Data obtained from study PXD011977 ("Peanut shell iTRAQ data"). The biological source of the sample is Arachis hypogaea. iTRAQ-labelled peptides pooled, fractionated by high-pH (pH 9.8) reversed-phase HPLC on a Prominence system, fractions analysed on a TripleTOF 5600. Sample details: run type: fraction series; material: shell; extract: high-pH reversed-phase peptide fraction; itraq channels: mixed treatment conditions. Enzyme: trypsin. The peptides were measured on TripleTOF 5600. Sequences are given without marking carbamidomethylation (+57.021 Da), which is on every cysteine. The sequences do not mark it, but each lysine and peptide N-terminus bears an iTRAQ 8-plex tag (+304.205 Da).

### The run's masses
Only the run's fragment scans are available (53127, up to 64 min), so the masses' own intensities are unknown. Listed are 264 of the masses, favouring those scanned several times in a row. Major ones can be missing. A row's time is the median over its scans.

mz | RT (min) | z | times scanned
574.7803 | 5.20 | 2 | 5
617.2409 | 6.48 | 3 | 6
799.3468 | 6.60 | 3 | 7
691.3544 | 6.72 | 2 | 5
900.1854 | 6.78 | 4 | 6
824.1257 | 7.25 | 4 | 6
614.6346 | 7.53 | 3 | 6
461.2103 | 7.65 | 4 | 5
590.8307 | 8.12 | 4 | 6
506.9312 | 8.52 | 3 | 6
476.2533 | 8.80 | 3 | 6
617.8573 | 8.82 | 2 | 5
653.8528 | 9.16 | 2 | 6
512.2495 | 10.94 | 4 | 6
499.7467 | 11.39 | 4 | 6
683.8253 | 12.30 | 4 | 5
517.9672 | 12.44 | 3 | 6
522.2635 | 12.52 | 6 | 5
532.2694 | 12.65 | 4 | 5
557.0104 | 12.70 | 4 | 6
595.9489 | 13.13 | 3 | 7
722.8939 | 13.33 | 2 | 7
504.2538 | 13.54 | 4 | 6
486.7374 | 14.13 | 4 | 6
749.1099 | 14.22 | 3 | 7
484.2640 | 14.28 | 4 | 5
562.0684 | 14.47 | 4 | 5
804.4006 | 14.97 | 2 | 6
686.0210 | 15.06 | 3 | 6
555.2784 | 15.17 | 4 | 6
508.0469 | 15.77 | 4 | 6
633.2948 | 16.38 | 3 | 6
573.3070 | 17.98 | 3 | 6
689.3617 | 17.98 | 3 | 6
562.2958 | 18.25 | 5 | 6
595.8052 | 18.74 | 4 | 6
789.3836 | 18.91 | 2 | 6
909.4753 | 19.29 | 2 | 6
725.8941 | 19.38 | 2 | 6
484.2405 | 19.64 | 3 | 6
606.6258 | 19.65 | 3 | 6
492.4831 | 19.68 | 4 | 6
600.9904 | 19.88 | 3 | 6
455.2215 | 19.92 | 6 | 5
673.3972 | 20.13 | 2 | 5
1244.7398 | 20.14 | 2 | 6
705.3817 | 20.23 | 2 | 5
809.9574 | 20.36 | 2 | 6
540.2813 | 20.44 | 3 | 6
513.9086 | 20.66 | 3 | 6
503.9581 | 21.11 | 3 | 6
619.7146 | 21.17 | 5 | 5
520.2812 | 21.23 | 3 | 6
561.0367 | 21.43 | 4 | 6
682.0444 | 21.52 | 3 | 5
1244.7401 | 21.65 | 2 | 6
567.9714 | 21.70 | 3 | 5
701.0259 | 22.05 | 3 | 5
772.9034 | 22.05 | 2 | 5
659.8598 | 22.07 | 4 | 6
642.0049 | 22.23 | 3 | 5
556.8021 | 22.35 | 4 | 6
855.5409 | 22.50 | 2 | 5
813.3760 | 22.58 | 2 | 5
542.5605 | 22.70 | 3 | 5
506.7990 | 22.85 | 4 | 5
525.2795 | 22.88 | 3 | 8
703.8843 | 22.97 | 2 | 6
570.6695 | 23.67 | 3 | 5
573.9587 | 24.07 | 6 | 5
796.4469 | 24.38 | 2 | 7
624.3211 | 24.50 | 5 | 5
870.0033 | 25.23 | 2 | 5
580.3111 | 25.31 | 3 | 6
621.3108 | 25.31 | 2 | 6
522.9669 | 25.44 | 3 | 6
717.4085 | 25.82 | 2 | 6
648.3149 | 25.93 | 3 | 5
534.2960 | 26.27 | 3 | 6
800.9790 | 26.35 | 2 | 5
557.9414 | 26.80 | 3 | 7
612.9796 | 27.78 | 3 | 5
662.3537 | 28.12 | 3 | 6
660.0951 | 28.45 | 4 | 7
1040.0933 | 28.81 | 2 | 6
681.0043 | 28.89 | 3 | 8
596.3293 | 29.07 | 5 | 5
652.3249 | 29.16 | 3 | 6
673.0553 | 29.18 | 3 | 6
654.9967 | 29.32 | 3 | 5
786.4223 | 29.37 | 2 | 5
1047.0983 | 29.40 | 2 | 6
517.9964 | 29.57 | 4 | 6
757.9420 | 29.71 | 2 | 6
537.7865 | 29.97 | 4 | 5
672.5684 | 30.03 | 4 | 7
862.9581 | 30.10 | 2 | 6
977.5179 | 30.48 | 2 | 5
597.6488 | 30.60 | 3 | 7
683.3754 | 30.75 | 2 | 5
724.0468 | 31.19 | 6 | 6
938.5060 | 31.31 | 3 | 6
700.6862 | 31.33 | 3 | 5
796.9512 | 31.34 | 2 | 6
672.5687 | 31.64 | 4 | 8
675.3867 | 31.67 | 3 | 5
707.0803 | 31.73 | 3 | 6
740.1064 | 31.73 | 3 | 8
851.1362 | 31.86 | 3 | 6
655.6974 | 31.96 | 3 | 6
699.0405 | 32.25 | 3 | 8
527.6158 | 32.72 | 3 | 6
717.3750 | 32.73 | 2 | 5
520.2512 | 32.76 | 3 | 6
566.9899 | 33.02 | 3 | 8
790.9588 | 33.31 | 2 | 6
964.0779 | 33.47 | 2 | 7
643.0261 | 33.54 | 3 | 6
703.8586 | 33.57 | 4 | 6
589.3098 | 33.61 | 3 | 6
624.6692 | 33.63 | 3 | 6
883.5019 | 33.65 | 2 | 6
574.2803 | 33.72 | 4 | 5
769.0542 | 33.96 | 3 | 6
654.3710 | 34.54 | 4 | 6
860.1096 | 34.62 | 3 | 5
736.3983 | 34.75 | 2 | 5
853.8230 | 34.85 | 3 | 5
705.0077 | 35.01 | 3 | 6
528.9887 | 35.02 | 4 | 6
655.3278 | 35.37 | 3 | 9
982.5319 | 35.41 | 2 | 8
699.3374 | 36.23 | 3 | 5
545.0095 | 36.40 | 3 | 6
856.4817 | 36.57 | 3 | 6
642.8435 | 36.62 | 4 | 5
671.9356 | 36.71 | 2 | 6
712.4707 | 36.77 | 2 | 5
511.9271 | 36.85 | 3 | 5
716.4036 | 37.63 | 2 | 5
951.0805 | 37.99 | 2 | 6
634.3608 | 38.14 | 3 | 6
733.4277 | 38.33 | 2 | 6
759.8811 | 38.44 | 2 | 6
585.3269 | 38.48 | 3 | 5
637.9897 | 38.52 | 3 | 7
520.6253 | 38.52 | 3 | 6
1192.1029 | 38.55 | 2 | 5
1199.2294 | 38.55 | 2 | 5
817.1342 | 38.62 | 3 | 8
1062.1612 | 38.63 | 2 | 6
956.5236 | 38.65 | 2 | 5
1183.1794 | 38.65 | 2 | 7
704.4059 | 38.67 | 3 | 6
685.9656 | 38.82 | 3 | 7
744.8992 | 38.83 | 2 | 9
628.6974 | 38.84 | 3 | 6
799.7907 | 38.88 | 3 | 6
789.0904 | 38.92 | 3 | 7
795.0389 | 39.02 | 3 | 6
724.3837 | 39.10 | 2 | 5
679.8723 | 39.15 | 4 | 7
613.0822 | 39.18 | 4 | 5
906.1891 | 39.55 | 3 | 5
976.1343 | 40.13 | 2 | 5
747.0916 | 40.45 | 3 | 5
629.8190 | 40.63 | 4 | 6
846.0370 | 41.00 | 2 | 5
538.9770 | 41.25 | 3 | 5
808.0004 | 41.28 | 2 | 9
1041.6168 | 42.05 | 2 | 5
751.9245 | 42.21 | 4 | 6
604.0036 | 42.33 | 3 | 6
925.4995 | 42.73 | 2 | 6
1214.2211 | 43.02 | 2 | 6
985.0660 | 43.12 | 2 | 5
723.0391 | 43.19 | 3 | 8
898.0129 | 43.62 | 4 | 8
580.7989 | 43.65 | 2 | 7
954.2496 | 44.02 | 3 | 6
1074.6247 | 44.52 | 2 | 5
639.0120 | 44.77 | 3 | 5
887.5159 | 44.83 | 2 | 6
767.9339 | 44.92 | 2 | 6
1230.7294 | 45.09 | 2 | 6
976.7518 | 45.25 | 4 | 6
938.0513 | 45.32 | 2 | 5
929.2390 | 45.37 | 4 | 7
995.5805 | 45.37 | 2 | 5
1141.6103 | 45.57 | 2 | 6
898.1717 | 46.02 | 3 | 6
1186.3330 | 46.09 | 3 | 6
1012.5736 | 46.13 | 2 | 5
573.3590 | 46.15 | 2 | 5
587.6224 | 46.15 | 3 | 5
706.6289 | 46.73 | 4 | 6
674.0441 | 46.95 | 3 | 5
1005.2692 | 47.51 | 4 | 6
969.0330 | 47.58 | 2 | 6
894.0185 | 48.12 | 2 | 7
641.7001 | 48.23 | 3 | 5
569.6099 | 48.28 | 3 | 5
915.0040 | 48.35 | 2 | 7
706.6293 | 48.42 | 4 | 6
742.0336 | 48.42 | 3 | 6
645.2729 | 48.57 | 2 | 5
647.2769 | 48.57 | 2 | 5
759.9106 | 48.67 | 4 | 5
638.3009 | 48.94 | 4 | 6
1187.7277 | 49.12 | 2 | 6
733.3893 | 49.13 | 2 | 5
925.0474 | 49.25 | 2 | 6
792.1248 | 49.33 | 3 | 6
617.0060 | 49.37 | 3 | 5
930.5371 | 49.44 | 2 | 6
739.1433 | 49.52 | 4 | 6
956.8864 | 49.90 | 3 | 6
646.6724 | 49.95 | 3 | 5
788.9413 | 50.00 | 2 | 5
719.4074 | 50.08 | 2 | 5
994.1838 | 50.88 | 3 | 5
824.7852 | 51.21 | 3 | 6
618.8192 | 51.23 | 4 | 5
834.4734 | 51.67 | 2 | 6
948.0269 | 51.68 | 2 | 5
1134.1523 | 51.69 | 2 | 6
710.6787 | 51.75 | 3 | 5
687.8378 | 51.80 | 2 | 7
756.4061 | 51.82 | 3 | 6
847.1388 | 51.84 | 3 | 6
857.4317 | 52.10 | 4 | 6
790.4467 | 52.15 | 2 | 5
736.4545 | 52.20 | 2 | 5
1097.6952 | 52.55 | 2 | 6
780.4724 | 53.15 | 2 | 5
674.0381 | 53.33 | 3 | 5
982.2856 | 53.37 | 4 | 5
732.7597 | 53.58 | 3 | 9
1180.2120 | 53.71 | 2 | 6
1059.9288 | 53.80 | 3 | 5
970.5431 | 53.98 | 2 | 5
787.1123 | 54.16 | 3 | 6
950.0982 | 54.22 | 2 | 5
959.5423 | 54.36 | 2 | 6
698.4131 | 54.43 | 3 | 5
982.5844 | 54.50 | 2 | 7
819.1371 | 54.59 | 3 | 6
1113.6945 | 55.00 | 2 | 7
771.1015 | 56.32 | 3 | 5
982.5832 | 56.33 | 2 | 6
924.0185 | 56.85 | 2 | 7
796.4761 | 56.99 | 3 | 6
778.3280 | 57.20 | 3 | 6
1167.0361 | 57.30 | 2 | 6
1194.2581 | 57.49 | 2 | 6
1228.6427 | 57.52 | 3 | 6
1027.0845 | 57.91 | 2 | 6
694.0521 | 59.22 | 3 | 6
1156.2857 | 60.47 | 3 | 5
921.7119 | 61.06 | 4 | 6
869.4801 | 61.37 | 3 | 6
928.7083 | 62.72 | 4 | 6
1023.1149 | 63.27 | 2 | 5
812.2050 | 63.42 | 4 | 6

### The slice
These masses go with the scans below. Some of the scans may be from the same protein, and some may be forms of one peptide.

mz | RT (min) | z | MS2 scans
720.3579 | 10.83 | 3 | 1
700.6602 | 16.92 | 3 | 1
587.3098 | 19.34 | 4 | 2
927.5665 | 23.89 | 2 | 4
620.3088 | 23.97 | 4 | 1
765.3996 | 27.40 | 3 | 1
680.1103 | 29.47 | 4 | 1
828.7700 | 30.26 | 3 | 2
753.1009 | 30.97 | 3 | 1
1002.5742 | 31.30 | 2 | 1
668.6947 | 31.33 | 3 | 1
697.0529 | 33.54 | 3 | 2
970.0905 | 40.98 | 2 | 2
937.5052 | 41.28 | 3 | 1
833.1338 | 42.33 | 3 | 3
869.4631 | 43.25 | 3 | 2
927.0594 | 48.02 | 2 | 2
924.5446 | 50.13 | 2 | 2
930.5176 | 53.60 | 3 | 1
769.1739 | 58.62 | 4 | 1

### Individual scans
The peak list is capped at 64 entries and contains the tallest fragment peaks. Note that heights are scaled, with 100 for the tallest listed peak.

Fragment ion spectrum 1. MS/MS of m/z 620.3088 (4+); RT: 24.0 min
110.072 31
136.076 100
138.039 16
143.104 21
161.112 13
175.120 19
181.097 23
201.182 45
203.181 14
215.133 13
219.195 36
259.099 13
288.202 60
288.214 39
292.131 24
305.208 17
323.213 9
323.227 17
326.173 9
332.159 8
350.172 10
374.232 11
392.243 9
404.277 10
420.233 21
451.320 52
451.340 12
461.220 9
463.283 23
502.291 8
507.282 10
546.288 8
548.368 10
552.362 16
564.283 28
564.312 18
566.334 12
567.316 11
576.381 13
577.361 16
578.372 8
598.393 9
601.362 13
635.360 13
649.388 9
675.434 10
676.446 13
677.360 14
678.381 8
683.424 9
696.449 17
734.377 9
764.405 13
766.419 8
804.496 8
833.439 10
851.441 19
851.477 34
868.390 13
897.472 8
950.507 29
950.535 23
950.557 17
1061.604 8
Best match: no reliable match

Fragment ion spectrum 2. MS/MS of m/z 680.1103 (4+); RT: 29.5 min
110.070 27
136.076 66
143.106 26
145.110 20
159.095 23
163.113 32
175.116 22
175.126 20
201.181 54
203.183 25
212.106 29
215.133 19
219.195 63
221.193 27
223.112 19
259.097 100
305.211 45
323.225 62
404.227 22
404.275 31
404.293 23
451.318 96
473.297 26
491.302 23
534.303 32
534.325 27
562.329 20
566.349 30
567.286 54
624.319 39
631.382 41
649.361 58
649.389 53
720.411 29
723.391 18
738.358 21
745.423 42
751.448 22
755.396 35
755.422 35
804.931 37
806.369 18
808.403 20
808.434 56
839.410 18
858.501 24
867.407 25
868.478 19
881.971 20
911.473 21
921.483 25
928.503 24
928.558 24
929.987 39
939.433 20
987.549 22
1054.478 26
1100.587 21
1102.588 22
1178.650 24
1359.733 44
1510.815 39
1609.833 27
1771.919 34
Best match: VSASPLSYVTTEHICGRPLGLR
Assignment confidence: probable
Source protein: a variant or close relative of Strictosidine synthase conserved region domain-containing protein (Ahy_B03g067198, A0A445A659)
Ion assignments:
110.070  immonium H
136.076  immonium Y
175.116  y1
305.211  whole tag
404.275  b1
473.297  b2-H2O
491.302  b2
631.382  b4-H2O
649.389  b4
751.448  y7-NH3
755.396  y13^2+
804.931  y14^2+
911.473  y8-NH3
921.483  y16-NH3^2+
928.503  y8
928.558  b7-H2O
929.987  y16^2+
1178.650  y10
1771.919  y15

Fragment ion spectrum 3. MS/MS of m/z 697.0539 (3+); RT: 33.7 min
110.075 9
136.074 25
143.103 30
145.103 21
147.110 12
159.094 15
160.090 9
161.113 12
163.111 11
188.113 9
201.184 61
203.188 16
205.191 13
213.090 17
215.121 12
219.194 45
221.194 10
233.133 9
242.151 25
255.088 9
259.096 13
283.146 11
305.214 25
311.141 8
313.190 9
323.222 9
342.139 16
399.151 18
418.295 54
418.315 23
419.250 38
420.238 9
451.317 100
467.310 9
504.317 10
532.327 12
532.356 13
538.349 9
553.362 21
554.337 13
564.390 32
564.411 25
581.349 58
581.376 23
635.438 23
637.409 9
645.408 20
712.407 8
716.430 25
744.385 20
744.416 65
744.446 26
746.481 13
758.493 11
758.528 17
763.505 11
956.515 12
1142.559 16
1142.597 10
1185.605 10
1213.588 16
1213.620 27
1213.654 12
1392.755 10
Best match: LYYPDEGALQALK
Assignment confidence: confident
Source protein: glucan endo-1,3-beta-D-glucosidase (Ahy_A03g016188, A0A445E2P7)
Ion assignments:
136.074  immonium Y
242.151  int(GAL)
305.214  whole tag
399.151  int(PDEG)
418.295  b1
451.317  y1
553.362  a2
564.411  y2
581.349  b2
635.438  y3
716.430  a3
744.416  b3
746.481  y4-NH3
763.505  y4
956.515  b5
1142.559  b7
1185.605  a8
1213.620  b8

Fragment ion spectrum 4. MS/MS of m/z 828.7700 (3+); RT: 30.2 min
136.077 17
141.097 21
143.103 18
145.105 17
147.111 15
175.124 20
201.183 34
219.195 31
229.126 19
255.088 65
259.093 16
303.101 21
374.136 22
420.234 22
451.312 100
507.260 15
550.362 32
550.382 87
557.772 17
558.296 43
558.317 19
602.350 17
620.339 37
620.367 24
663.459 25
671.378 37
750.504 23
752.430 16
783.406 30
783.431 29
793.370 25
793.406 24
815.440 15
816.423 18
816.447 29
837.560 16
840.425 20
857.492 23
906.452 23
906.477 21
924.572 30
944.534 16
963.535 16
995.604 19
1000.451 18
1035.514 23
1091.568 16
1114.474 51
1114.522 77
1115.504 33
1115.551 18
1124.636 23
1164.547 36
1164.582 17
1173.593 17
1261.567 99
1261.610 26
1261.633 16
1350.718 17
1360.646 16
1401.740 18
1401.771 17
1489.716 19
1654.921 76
Best match: DSIYGCGGFVEASSSLVK
Assignment confidence: confident
Source protein: Carbohydrate-binding-like fold protein (Ahy_B06g080698, A0A444YIW5)
Ion assignments:
136.077  immonium Y
420.234  b1
451.312  y1
550.382  y2
602.350  b3-H2O
620.367  b3
663.459  y3
750.504  y4
783.431  b4
840.425  b5
924.572  y6
995.604  y7
1114.522  b8
1124.636  y8
1261.567  b9
1360.646  b10
1489.716  b11

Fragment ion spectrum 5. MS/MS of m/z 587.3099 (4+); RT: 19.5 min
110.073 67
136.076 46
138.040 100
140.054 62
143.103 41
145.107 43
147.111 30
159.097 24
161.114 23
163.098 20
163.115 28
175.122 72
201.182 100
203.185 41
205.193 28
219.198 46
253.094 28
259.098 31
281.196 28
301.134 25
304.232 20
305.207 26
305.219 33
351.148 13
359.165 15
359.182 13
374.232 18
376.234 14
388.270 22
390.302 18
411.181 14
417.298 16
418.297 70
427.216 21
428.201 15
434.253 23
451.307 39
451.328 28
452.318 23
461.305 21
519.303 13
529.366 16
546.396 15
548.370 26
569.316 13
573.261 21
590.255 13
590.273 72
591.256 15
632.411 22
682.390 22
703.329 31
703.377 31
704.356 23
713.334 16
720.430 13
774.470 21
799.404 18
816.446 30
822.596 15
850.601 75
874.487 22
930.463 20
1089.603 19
Best match: unknown

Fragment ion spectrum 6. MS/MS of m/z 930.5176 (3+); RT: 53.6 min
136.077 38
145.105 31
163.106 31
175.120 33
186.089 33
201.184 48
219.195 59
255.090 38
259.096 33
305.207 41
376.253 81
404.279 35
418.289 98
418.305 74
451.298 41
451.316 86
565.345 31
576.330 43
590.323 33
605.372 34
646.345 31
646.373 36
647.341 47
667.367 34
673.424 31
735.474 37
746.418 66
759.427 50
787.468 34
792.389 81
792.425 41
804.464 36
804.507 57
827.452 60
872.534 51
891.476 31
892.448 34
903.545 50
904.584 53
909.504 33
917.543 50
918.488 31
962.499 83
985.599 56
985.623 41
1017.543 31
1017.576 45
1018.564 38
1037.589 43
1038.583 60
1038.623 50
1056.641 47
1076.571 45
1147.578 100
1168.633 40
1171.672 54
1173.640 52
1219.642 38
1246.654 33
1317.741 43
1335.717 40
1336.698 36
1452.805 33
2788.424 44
Best match: AEATDVANAVLDGSDAILLGAETLR
Assignment confidence: confident
Source protein: Pyruvate kinase (Ahy_A02g005572, A0A445E7K7)
Ion assignments:
175.120  y1
376.253  b1
576.330  b3
646.345  y6
759.427  y7
792.389  b5
872.534  y8
891.476  b6
962.499  b7
985.599  y9
1038.623  y10-H2O
1056.641  y10
1076.571  b8
1147.578  b9
1171.672  y11
1246.654  b10

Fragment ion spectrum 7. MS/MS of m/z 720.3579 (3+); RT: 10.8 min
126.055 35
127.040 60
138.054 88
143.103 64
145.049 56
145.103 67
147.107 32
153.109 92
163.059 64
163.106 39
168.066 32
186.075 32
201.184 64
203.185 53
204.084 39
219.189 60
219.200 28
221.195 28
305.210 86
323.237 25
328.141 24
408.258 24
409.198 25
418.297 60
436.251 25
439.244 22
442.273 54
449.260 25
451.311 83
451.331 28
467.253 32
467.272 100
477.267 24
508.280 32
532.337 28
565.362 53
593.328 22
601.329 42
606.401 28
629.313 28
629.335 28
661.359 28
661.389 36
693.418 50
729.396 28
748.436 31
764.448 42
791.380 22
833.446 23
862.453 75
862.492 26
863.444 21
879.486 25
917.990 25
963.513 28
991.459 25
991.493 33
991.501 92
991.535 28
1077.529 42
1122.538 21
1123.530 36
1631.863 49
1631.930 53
Best match: LNESNEMASDAGANK
Assignment confidence: confident
Source protein: E3 UFM1-protein ligase 1 homolog (Ahy_B03g068445, A0A445A9Q6)
Ion assignments:
305.210  whole tag
418.297  b1
451.311  y1
532.337  b2
565.362  y2
661.389  b3
693.418  y4
764.448  y5
862.453  b5
879.486  y6
991.501  b6
1122.538  b7

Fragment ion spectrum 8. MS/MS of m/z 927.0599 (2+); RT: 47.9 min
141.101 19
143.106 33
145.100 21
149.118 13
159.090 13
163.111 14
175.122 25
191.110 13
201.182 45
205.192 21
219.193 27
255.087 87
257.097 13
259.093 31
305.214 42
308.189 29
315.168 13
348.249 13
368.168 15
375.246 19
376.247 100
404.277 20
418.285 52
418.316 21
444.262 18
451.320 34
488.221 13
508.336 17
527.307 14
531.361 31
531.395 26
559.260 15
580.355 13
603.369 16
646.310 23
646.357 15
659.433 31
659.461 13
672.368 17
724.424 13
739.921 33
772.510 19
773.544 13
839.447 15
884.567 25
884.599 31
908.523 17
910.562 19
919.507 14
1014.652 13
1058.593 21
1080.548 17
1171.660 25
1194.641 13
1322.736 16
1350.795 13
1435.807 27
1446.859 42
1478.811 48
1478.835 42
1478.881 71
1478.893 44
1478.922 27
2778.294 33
Best match: LLQILEDSEGK
Assignment confidence: probable
Source protein: Strictosidine synthase conserved region domain-containing protein (Ahy_B03g067198, A0A445A659)
Ion assignments:
305.214  whole tag
451.320  y1
508.336  y2
659.433  b3
724.424  y4
772.510  b4
839.447  y5
1014.652  b6
1194.641  y8
1322.736  y9
1435.807  y10

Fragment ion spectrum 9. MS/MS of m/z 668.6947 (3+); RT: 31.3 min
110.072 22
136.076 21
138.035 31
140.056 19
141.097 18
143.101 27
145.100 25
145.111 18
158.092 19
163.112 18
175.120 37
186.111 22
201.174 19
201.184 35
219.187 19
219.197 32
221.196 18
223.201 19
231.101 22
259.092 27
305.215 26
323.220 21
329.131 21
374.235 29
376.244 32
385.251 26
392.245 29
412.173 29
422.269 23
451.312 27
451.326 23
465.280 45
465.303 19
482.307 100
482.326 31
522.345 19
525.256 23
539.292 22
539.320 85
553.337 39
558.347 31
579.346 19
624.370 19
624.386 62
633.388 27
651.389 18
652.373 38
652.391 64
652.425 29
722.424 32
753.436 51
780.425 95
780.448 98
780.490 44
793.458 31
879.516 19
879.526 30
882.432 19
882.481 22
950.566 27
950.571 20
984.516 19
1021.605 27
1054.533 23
Best match: SFLQVAATEEAAPPLR
Assignment confidence: confident
Source protein: Eukaryotic translation initiation factor 3 subunit H (Ahy_Scaffold8g108563, A0A444WNH7)
Ion assignments:
158.092  y1-NH3
175.120  y1
305.215  whole tag
385.251  y3
392.245  b1
465.280  y4-NH3
482.307  y4
539.320  b2
553.337  y5
624.386  y6
652.391  b3
753.436  y7
780.448  b4
879.526  b5
882.481  y8
950.566  b6
1021.605  b7
1054.533  y10

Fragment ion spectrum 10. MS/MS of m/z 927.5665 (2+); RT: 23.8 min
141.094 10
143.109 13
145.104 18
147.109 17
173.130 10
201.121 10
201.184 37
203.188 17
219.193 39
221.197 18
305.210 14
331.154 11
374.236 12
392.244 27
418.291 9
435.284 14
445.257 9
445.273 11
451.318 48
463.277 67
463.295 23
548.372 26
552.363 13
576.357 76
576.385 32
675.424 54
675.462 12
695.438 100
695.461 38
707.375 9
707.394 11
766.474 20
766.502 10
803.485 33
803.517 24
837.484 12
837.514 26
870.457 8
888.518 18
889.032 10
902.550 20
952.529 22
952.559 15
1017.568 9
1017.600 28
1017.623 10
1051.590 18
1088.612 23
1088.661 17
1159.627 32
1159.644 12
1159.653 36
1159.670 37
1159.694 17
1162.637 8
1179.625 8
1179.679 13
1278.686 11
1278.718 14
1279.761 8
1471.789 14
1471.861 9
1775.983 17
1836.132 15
Best match: SAIVQVDAAPFK
Assignment confidence: confident
Source protein: 40S ribosomal protein S8 (Ahy_A02g009999, A0A445EIR2)
Ion assignments:
305.210  whole tag
392.244  b1
435.284  a2
445.273  b2-H2O
451.318  y1
463.277  b2
548.372  a3
576.357  b3
675.424  b4
695.438  y3
766.474  y4
803.485  b5
837.514  y5
902.550  b6
952.529  y6
1017.600  b7
1051.590  y7
1088.612  b8
1159.670  b9
1162.637  y8-NH3
1179.679  y8
1278.718  y9

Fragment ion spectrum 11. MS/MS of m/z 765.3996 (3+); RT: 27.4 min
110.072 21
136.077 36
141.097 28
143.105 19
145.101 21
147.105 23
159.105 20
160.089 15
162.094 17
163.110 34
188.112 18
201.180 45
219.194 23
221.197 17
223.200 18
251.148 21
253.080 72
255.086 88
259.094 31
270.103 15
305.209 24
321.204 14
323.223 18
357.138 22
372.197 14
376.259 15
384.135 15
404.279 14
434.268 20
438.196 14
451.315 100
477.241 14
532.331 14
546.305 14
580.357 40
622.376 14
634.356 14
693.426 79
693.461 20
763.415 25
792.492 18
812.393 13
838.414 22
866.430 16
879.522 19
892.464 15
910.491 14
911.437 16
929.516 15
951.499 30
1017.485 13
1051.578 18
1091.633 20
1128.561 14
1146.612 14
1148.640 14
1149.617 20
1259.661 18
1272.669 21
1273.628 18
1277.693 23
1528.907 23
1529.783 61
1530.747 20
Best match: unassigned

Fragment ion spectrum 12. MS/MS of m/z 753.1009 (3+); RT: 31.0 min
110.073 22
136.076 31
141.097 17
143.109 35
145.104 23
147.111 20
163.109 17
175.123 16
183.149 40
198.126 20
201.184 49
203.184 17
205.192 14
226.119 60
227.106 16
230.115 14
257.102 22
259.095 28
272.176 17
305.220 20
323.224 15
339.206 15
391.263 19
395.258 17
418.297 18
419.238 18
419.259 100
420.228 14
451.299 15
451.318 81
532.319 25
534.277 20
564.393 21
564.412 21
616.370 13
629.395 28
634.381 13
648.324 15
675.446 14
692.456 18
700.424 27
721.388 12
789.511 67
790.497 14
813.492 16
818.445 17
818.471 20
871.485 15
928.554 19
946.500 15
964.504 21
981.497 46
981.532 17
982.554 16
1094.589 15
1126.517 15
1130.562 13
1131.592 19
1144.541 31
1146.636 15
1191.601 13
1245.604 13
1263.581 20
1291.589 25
Best match: NPLALDSDPQLPQIK
Assignment confidence: confident
Source protein: UspA domain-containing protein (Ahy_A03g014862, A0A445DYS8)
Ion assignments:
391.263  a1
395.258  y4^2+
419.259  b1
451.318  y1
564.393  y2
629.395  b3
675.446  y3-NH3
692.456  y3
700.424  b4
789.511  y4
928.554  b6

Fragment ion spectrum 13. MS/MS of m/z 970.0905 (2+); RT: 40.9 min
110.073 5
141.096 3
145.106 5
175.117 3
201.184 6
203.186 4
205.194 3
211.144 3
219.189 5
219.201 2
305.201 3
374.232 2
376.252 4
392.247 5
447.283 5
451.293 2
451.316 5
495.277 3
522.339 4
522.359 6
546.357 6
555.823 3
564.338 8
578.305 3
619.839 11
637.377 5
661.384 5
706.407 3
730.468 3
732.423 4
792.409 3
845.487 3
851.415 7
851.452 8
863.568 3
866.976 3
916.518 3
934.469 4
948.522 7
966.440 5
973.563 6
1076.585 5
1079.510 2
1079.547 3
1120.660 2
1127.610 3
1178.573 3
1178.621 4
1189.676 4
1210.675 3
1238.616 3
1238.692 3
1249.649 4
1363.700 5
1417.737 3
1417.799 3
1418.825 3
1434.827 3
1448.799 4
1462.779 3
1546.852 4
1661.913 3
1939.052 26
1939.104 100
Best match: SINSLEQILDAK
Assignment confidence: probable
Source protein: DNA replication licensing factor MCM5 (Ahy_A01g001332, A0A445EN43)
Ion assignments:
392.247  b1
451.316  y1
522.359  y2
637.377  y3
706.407  b4
948.522  b6
1076.585  b7
1120.660  y7
1189.676  b8
1417.799  b10
1434.827  y10
Likely co-fragmented peptide: AAVNALQHQPIVNAVIDGDDIIYR (3+), giving b3 546.357, y9 1079.547, y11 1249.649, y12 1363.700

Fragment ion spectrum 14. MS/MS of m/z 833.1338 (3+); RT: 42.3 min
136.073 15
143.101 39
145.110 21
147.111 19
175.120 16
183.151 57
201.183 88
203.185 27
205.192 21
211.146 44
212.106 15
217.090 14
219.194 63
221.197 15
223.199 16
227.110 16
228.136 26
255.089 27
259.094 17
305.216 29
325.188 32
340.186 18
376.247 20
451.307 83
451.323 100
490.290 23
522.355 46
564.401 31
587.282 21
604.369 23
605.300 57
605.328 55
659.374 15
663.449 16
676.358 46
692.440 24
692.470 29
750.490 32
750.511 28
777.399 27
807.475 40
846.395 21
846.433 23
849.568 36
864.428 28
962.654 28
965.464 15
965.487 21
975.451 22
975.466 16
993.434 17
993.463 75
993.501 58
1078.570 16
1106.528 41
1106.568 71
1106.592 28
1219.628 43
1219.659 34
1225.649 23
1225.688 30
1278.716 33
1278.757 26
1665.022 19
Best match: GQDATSELLPINFDGLAK
Assignment confidence: confident
Source protein: Pyruvate kinase (Ahy_A02g005572, A0A445E7K7)
Ion assignments:
325.188  int(PIN)
451.323  y1
490.290  b2
522.355  y2
587.282  int(PINFD)
605.328  b3
676.358  b4
692.470  y4
777.399  b5
807.475  y5
846.433  b6-H2O
864.428  b6
965.487  a7
975.466  b7-H2O
993.463  b7
1078.570  a8
1106.568  b8
1219.659  b9
1278.716  y9

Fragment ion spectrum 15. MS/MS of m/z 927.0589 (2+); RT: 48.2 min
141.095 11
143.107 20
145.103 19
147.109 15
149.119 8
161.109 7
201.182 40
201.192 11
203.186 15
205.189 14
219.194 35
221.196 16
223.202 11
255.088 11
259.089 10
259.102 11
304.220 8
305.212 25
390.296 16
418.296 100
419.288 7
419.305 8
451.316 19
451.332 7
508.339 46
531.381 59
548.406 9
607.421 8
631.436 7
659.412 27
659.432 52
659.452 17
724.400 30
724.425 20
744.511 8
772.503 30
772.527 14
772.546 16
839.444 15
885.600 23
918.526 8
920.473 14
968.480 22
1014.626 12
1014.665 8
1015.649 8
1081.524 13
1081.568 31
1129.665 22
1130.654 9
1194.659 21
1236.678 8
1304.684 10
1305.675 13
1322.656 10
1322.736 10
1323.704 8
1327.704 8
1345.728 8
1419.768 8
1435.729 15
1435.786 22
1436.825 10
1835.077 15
Same precursor as scan 8 and at about the same time. Recurring here: that scan's b6, y1, y2, y4, y5, y8, y9 and y10.
Best match: LLQILEDSEGK
Assignment confidence: confident
Source protein: Strictosidine synthase conserved region domain-containing protein (Ahy_B03g067198, A0A445A659)
Ion assignments:
305.212  whole tag
390.296  a1
418.296  b1
451.316  y1
508.339  y2
531.381  b2
631.436  a3
659.432  b3
724.425  y4
772.527  b4
839.444  y5
885.600  b5
918.526  p-NH3^2+
968.480  y6
1014.665  b6
1081.568  y7
1129.665  b7
1194.659  y8
1304.684  y9-H2O
1305.675  y9-NH3
1322.736  y9
1345.728  b9
1435.786  y10

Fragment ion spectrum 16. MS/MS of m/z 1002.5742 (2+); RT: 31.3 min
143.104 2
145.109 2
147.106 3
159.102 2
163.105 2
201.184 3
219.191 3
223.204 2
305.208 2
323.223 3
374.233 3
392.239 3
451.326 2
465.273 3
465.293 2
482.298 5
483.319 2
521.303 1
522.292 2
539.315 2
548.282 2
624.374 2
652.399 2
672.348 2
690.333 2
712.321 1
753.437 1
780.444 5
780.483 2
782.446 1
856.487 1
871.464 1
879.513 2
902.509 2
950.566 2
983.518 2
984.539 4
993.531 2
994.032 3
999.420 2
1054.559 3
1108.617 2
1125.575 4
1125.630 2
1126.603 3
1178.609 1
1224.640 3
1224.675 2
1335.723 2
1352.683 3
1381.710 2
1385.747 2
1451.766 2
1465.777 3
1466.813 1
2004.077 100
The same neutral mass as scan 9, at another charge and at about the same time. Recurring here: that scan's b1, b2, b3, b4, b5, b6, y6 and y7.
Best match: SFLQVAATEEAAPPLR
Assignment confidence: confident
Source protein: Eukaryotic translation initiation factor 3 subunit H (Ahy_Scaffold8g108563, A0A444WNH7)
Ion assignments:
392.239  b1
465.273  y4-NH3
521.303  b2-H2O
539.315  b2
624.374  y6
652.399  b3
753.437  y7
780.444  b4
879.513  b5
950.566  b6
983.518  y9
994.032  p-NH3^2+
1054.559  y10
1125.575  y11
1224.675  y12
1451.766  b11
1465.777  y14

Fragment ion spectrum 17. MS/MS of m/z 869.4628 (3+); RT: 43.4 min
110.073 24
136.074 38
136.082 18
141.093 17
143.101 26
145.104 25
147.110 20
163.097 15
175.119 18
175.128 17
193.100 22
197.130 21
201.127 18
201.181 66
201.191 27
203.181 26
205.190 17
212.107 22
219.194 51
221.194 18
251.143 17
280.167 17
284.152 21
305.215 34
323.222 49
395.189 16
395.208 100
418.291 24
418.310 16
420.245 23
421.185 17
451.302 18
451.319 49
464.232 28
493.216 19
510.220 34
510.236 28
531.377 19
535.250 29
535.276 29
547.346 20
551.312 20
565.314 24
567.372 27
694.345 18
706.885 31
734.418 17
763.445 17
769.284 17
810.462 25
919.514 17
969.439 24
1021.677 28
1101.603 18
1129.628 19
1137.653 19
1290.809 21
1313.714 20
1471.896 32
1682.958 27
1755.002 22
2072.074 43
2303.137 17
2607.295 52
Best match: DDVREPIPSVLLSLSGDNGYR
Assignment confidence: likely
Other candidates: DDVREPIPSVLLSLSGNDGYR - unlikely
Two adjacent residues could be the other way round.
Source protein: Carbohydrate-binding-like fold protein (Ahy_B06g080698, A0A444YIW5), if the peptide is right
Ion assignments, taking the likeliest candidate:
136.074  immonium Y
175.119  y1
305.215  whole tag
395.208  y3
420.245  b1
535.276  b2
565.314  b7^2+
706.885  b10^2+
763.445  b11^2+
1129.628  b7
1313.714  b9
2072.074  y19

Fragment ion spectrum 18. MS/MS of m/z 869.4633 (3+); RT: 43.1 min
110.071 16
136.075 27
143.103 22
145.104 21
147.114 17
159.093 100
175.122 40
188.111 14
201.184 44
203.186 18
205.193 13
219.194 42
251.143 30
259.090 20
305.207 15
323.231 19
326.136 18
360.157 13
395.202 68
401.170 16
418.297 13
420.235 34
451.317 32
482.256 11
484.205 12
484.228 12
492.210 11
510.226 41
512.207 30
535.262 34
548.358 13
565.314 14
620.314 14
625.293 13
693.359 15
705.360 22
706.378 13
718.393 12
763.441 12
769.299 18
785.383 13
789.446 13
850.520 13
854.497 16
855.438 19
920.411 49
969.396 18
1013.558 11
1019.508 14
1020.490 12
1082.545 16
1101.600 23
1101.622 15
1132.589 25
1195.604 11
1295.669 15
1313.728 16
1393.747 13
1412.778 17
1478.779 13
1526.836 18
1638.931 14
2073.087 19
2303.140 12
Best match: DDVREPIPSVLLSLSGDNGYR
Assignment confidence: probable
Source protein: Carbohydrate-binding-like fold protein (Ahy_B06g080698, A0A444YIW5)
Ion assignments:
136.075  immonium Y
175.122  y1
395.202  y3
420.235  b1
492.210  y4-NH3
535.262  b2
565.314  b7^2+
763.441  b11^2+
854.497  b13-H2O^2+
1295.669  b9-H2O
1412.778  b10
1638.931  b12

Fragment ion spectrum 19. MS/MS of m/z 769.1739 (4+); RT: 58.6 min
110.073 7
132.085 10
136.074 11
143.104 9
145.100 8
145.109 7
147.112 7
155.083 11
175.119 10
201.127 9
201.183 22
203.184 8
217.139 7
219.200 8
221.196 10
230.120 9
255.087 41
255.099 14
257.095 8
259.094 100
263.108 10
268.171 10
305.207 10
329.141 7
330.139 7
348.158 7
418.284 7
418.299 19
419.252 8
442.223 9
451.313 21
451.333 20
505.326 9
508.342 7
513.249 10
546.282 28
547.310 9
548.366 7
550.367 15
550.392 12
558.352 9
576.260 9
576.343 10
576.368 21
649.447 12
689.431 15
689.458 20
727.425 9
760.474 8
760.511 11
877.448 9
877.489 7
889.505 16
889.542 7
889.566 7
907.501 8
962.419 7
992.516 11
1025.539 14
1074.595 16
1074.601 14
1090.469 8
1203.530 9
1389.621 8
Best match: LSAIAENAPGLMFMPSYIDVVVK
Assignment confidence: probable
Source protein: Carbohydrate-binding-like fold protein (Ahy_B06g080698, A0A444YIW5)
Ion assignments:
136.074  immonium Y
418.299  b1
451.313  y1
505.326  b2
548.366  a3
550.392  y2
558.352  b3-H2O
576.368  b3
649.447  y3
689.458  b4
760.474  b5
889.542  b6
1074.601  b8

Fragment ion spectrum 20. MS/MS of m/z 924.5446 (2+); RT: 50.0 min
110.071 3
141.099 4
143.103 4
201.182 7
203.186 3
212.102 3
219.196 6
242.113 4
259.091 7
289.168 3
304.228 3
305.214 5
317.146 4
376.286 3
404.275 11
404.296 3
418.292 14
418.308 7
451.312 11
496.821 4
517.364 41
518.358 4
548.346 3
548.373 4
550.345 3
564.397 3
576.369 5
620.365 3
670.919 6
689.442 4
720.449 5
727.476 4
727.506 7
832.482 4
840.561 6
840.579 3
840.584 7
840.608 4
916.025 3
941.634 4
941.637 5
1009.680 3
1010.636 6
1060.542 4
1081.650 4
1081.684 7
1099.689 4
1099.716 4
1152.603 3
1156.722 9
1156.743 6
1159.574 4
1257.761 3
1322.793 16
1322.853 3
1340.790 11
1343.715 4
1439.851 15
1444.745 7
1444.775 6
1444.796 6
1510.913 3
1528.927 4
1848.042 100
Best match: VTALVNDTVGTLAGGR
Assignment confidence: possible
Source protein: Pre-mRNA-splicing factor SYF1 (Ahy_A09g046414, A0A445BPQ0), if the peptide is right
Ion assignments:
289.168  y3
305.214  whole tag
376.286  a1
404.275  b1
548.373  a3
576.369  b3
689.442  b4
916.025  p-NH3^2+
1060.542  y11
1343.715  y14
1444.775  y15
1848.042  p

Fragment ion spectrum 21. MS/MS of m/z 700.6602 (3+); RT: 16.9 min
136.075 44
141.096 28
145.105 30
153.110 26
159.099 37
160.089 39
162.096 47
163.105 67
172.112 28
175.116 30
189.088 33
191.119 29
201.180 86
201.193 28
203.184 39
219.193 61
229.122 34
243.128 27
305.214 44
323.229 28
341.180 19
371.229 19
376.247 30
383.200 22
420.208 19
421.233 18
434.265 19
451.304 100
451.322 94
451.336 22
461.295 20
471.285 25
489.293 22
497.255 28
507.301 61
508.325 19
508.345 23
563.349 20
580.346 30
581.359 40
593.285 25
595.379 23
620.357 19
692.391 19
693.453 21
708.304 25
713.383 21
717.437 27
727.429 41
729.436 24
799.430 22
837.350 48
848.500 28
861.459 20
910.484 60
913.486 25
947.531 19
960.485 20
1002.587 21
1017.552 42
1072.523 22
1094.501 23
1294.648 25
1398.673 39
Best match: TTPLMVDNSEDAESMR
Assignment confidence: probable
Source protein: Uncharacterized protein (Ahy_A08g040019, A0A445BY01)
Ion assignments:
175.116  y1
305.214  whole tag
489.293  b2-H2O
507.301  b2
708.304  y6
717.437  b4
837.350  y7
848.500  b5

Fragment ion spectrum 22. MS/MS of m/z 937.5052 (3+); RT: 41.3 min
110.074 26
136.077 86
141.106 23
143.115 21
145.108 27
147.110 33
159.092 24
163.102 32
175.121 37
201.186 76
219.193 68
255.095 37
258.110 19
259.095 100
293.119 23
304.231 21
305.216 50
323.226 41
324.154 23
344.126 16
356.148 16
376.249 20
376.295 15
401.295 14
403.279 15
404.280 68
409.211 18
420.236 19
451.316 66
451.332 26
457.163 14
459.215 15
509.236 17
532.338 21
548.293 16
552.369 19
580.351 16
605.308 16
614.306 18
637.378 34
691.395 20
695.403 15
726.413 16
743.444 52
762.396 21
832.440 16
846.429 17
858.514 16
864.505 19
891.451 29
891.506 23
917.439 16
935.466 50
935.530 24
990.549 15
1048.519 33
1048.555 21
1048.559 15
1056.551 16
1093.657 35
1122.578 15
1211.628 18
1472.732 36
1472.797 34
Best match: DQTNTAIYEYSVWANLGEK
Assignment confidence: confident
Source protein: Carbohydrate-binding-like fold protein (Ahy_B06g080698, A0A444YIW5)
Ion assignments:
136.077  immonium Y
159.092  immonium W
420.236  b1
451.316  y1
548.293  b2
580.351  y2
637.378  y3
846.429  b5-H2O
864.505  y5
917.439  b6-H2O
935.466  b6
935.530  y6
1048.559  b7
1211.628  b8

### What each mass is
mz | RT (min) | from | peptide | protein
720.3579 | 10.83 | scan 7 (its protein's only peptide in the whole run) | LNESNEMASDAGANK | E3 UFM1-protein ligase 1 homolog (A0A445A9Q6) (rests on one peptide)
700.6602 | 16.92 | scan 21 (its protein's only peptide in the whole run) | TTPLMVDNSEDAESMR | Uncharacterized protein (A0A445BY01) (rests on one peptide)
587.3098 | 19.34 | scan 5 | no label | -
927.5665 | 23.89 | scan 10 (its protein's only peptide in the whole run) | SAIVQVDAAPFK | 40S ribosomal protein S8 (A0A445EIR2) (rests on one peptide)
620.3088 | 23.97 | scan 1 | no label | -
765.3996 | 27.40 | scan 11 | no label | -
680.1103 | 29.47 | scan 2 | VSASPLSYVTTEHICGRPLGLR | a variant or close relative of Strictosidine synthase conserved region domain-containing protein (A0A445A659)
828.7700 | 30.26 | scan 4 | DSIYGCGGFVEASSSLVK | Carbohydrate-binding-like fold protein (A0A444YIW5)
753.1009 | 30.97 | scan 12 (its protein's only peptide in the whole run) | NPLALDSDPQLPQIK | UspA domain-containing protein (A0A445DYS8) (rests on one peptide)
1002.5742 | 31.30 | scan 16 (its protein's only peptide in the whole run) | SFLQVAATEEAAPPLR | Eukaryotic translation initiation factor 3 subunit H (A0A444WNH7) (rests on one peptide)
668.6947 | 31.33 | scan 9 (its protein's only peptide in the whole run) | SFLQVAATEEAAPPLR | Eukaryotic translation initiation factor 3 subunit H (A0A444WNH7) (rests on one peptide)
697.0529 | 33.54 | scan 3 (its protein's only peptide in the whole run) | LYYPDEGALQALK | glucan endo-1,3-beta-D-glucosidase (A0A445E2P7) (rests on one peptide)
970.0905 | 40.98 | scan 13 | SINSLEQILDAK | DNA replication licensing factor MCM5 (A0A445EN43)
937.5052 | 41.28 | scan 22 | DQTNTAIYEYSVWANLGEK | Carbohydrate-binding-like fold protein (A0A444YIW5)
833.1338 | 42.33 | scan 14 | GQDATSELLPINFDGLAK | Pyruvate kinase (A0A445E7K7)
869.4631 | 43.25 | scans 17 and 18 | DDVREPIPSVLLSLSGDNGYR | Carbohydrate-binding-like fold protein (A0A444YIW5)
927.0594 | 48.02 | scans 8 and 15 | LLQILEDSEGK | Strictosidine synthase conserved region domain-containing protein (A0A445A659)
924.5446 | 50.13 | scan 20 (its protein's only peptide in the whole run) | VTALVNDTVGTLAGGR (uncertain) | Pre-mRNA-splicing factor SYF1 (A0A445BPQ0), if the peptide is right (rests on one peptide)
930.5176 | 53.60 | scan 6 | AEATDVANAVLDGSDAILLGAETLR | Pyruvate kinase (A0A445E7K7)
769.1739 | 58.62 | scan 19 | LSAIAENAPGLMFMPSYIDVVVK | Carbohydrate-binding-like fold protein (A0A444YIW5)

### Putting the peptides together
- Scans 2, 8 and 15: 2 peptides of Strictosidine synthase conserved region domain-containing protein (Ahy_B03g067198, A0A445A659) or of its close relatives.
- Scans 4, 18, 19 and 22: 4 peptides of Carbohydrate-binding-like fold protein (Ahy_B06g080698, A0A444YIW5). These scans cover residues 24-41, 456-478, 707-725 and 861-881 of its 1193 residues. Scan 17 may belong here too.
- Scans 6 and 14: 2 peptides of Pyruvate kinase (Ahy_A02g005572, A0A445E7K7). These scans cover residues 186-203 and 391-415 of its 1074 residues.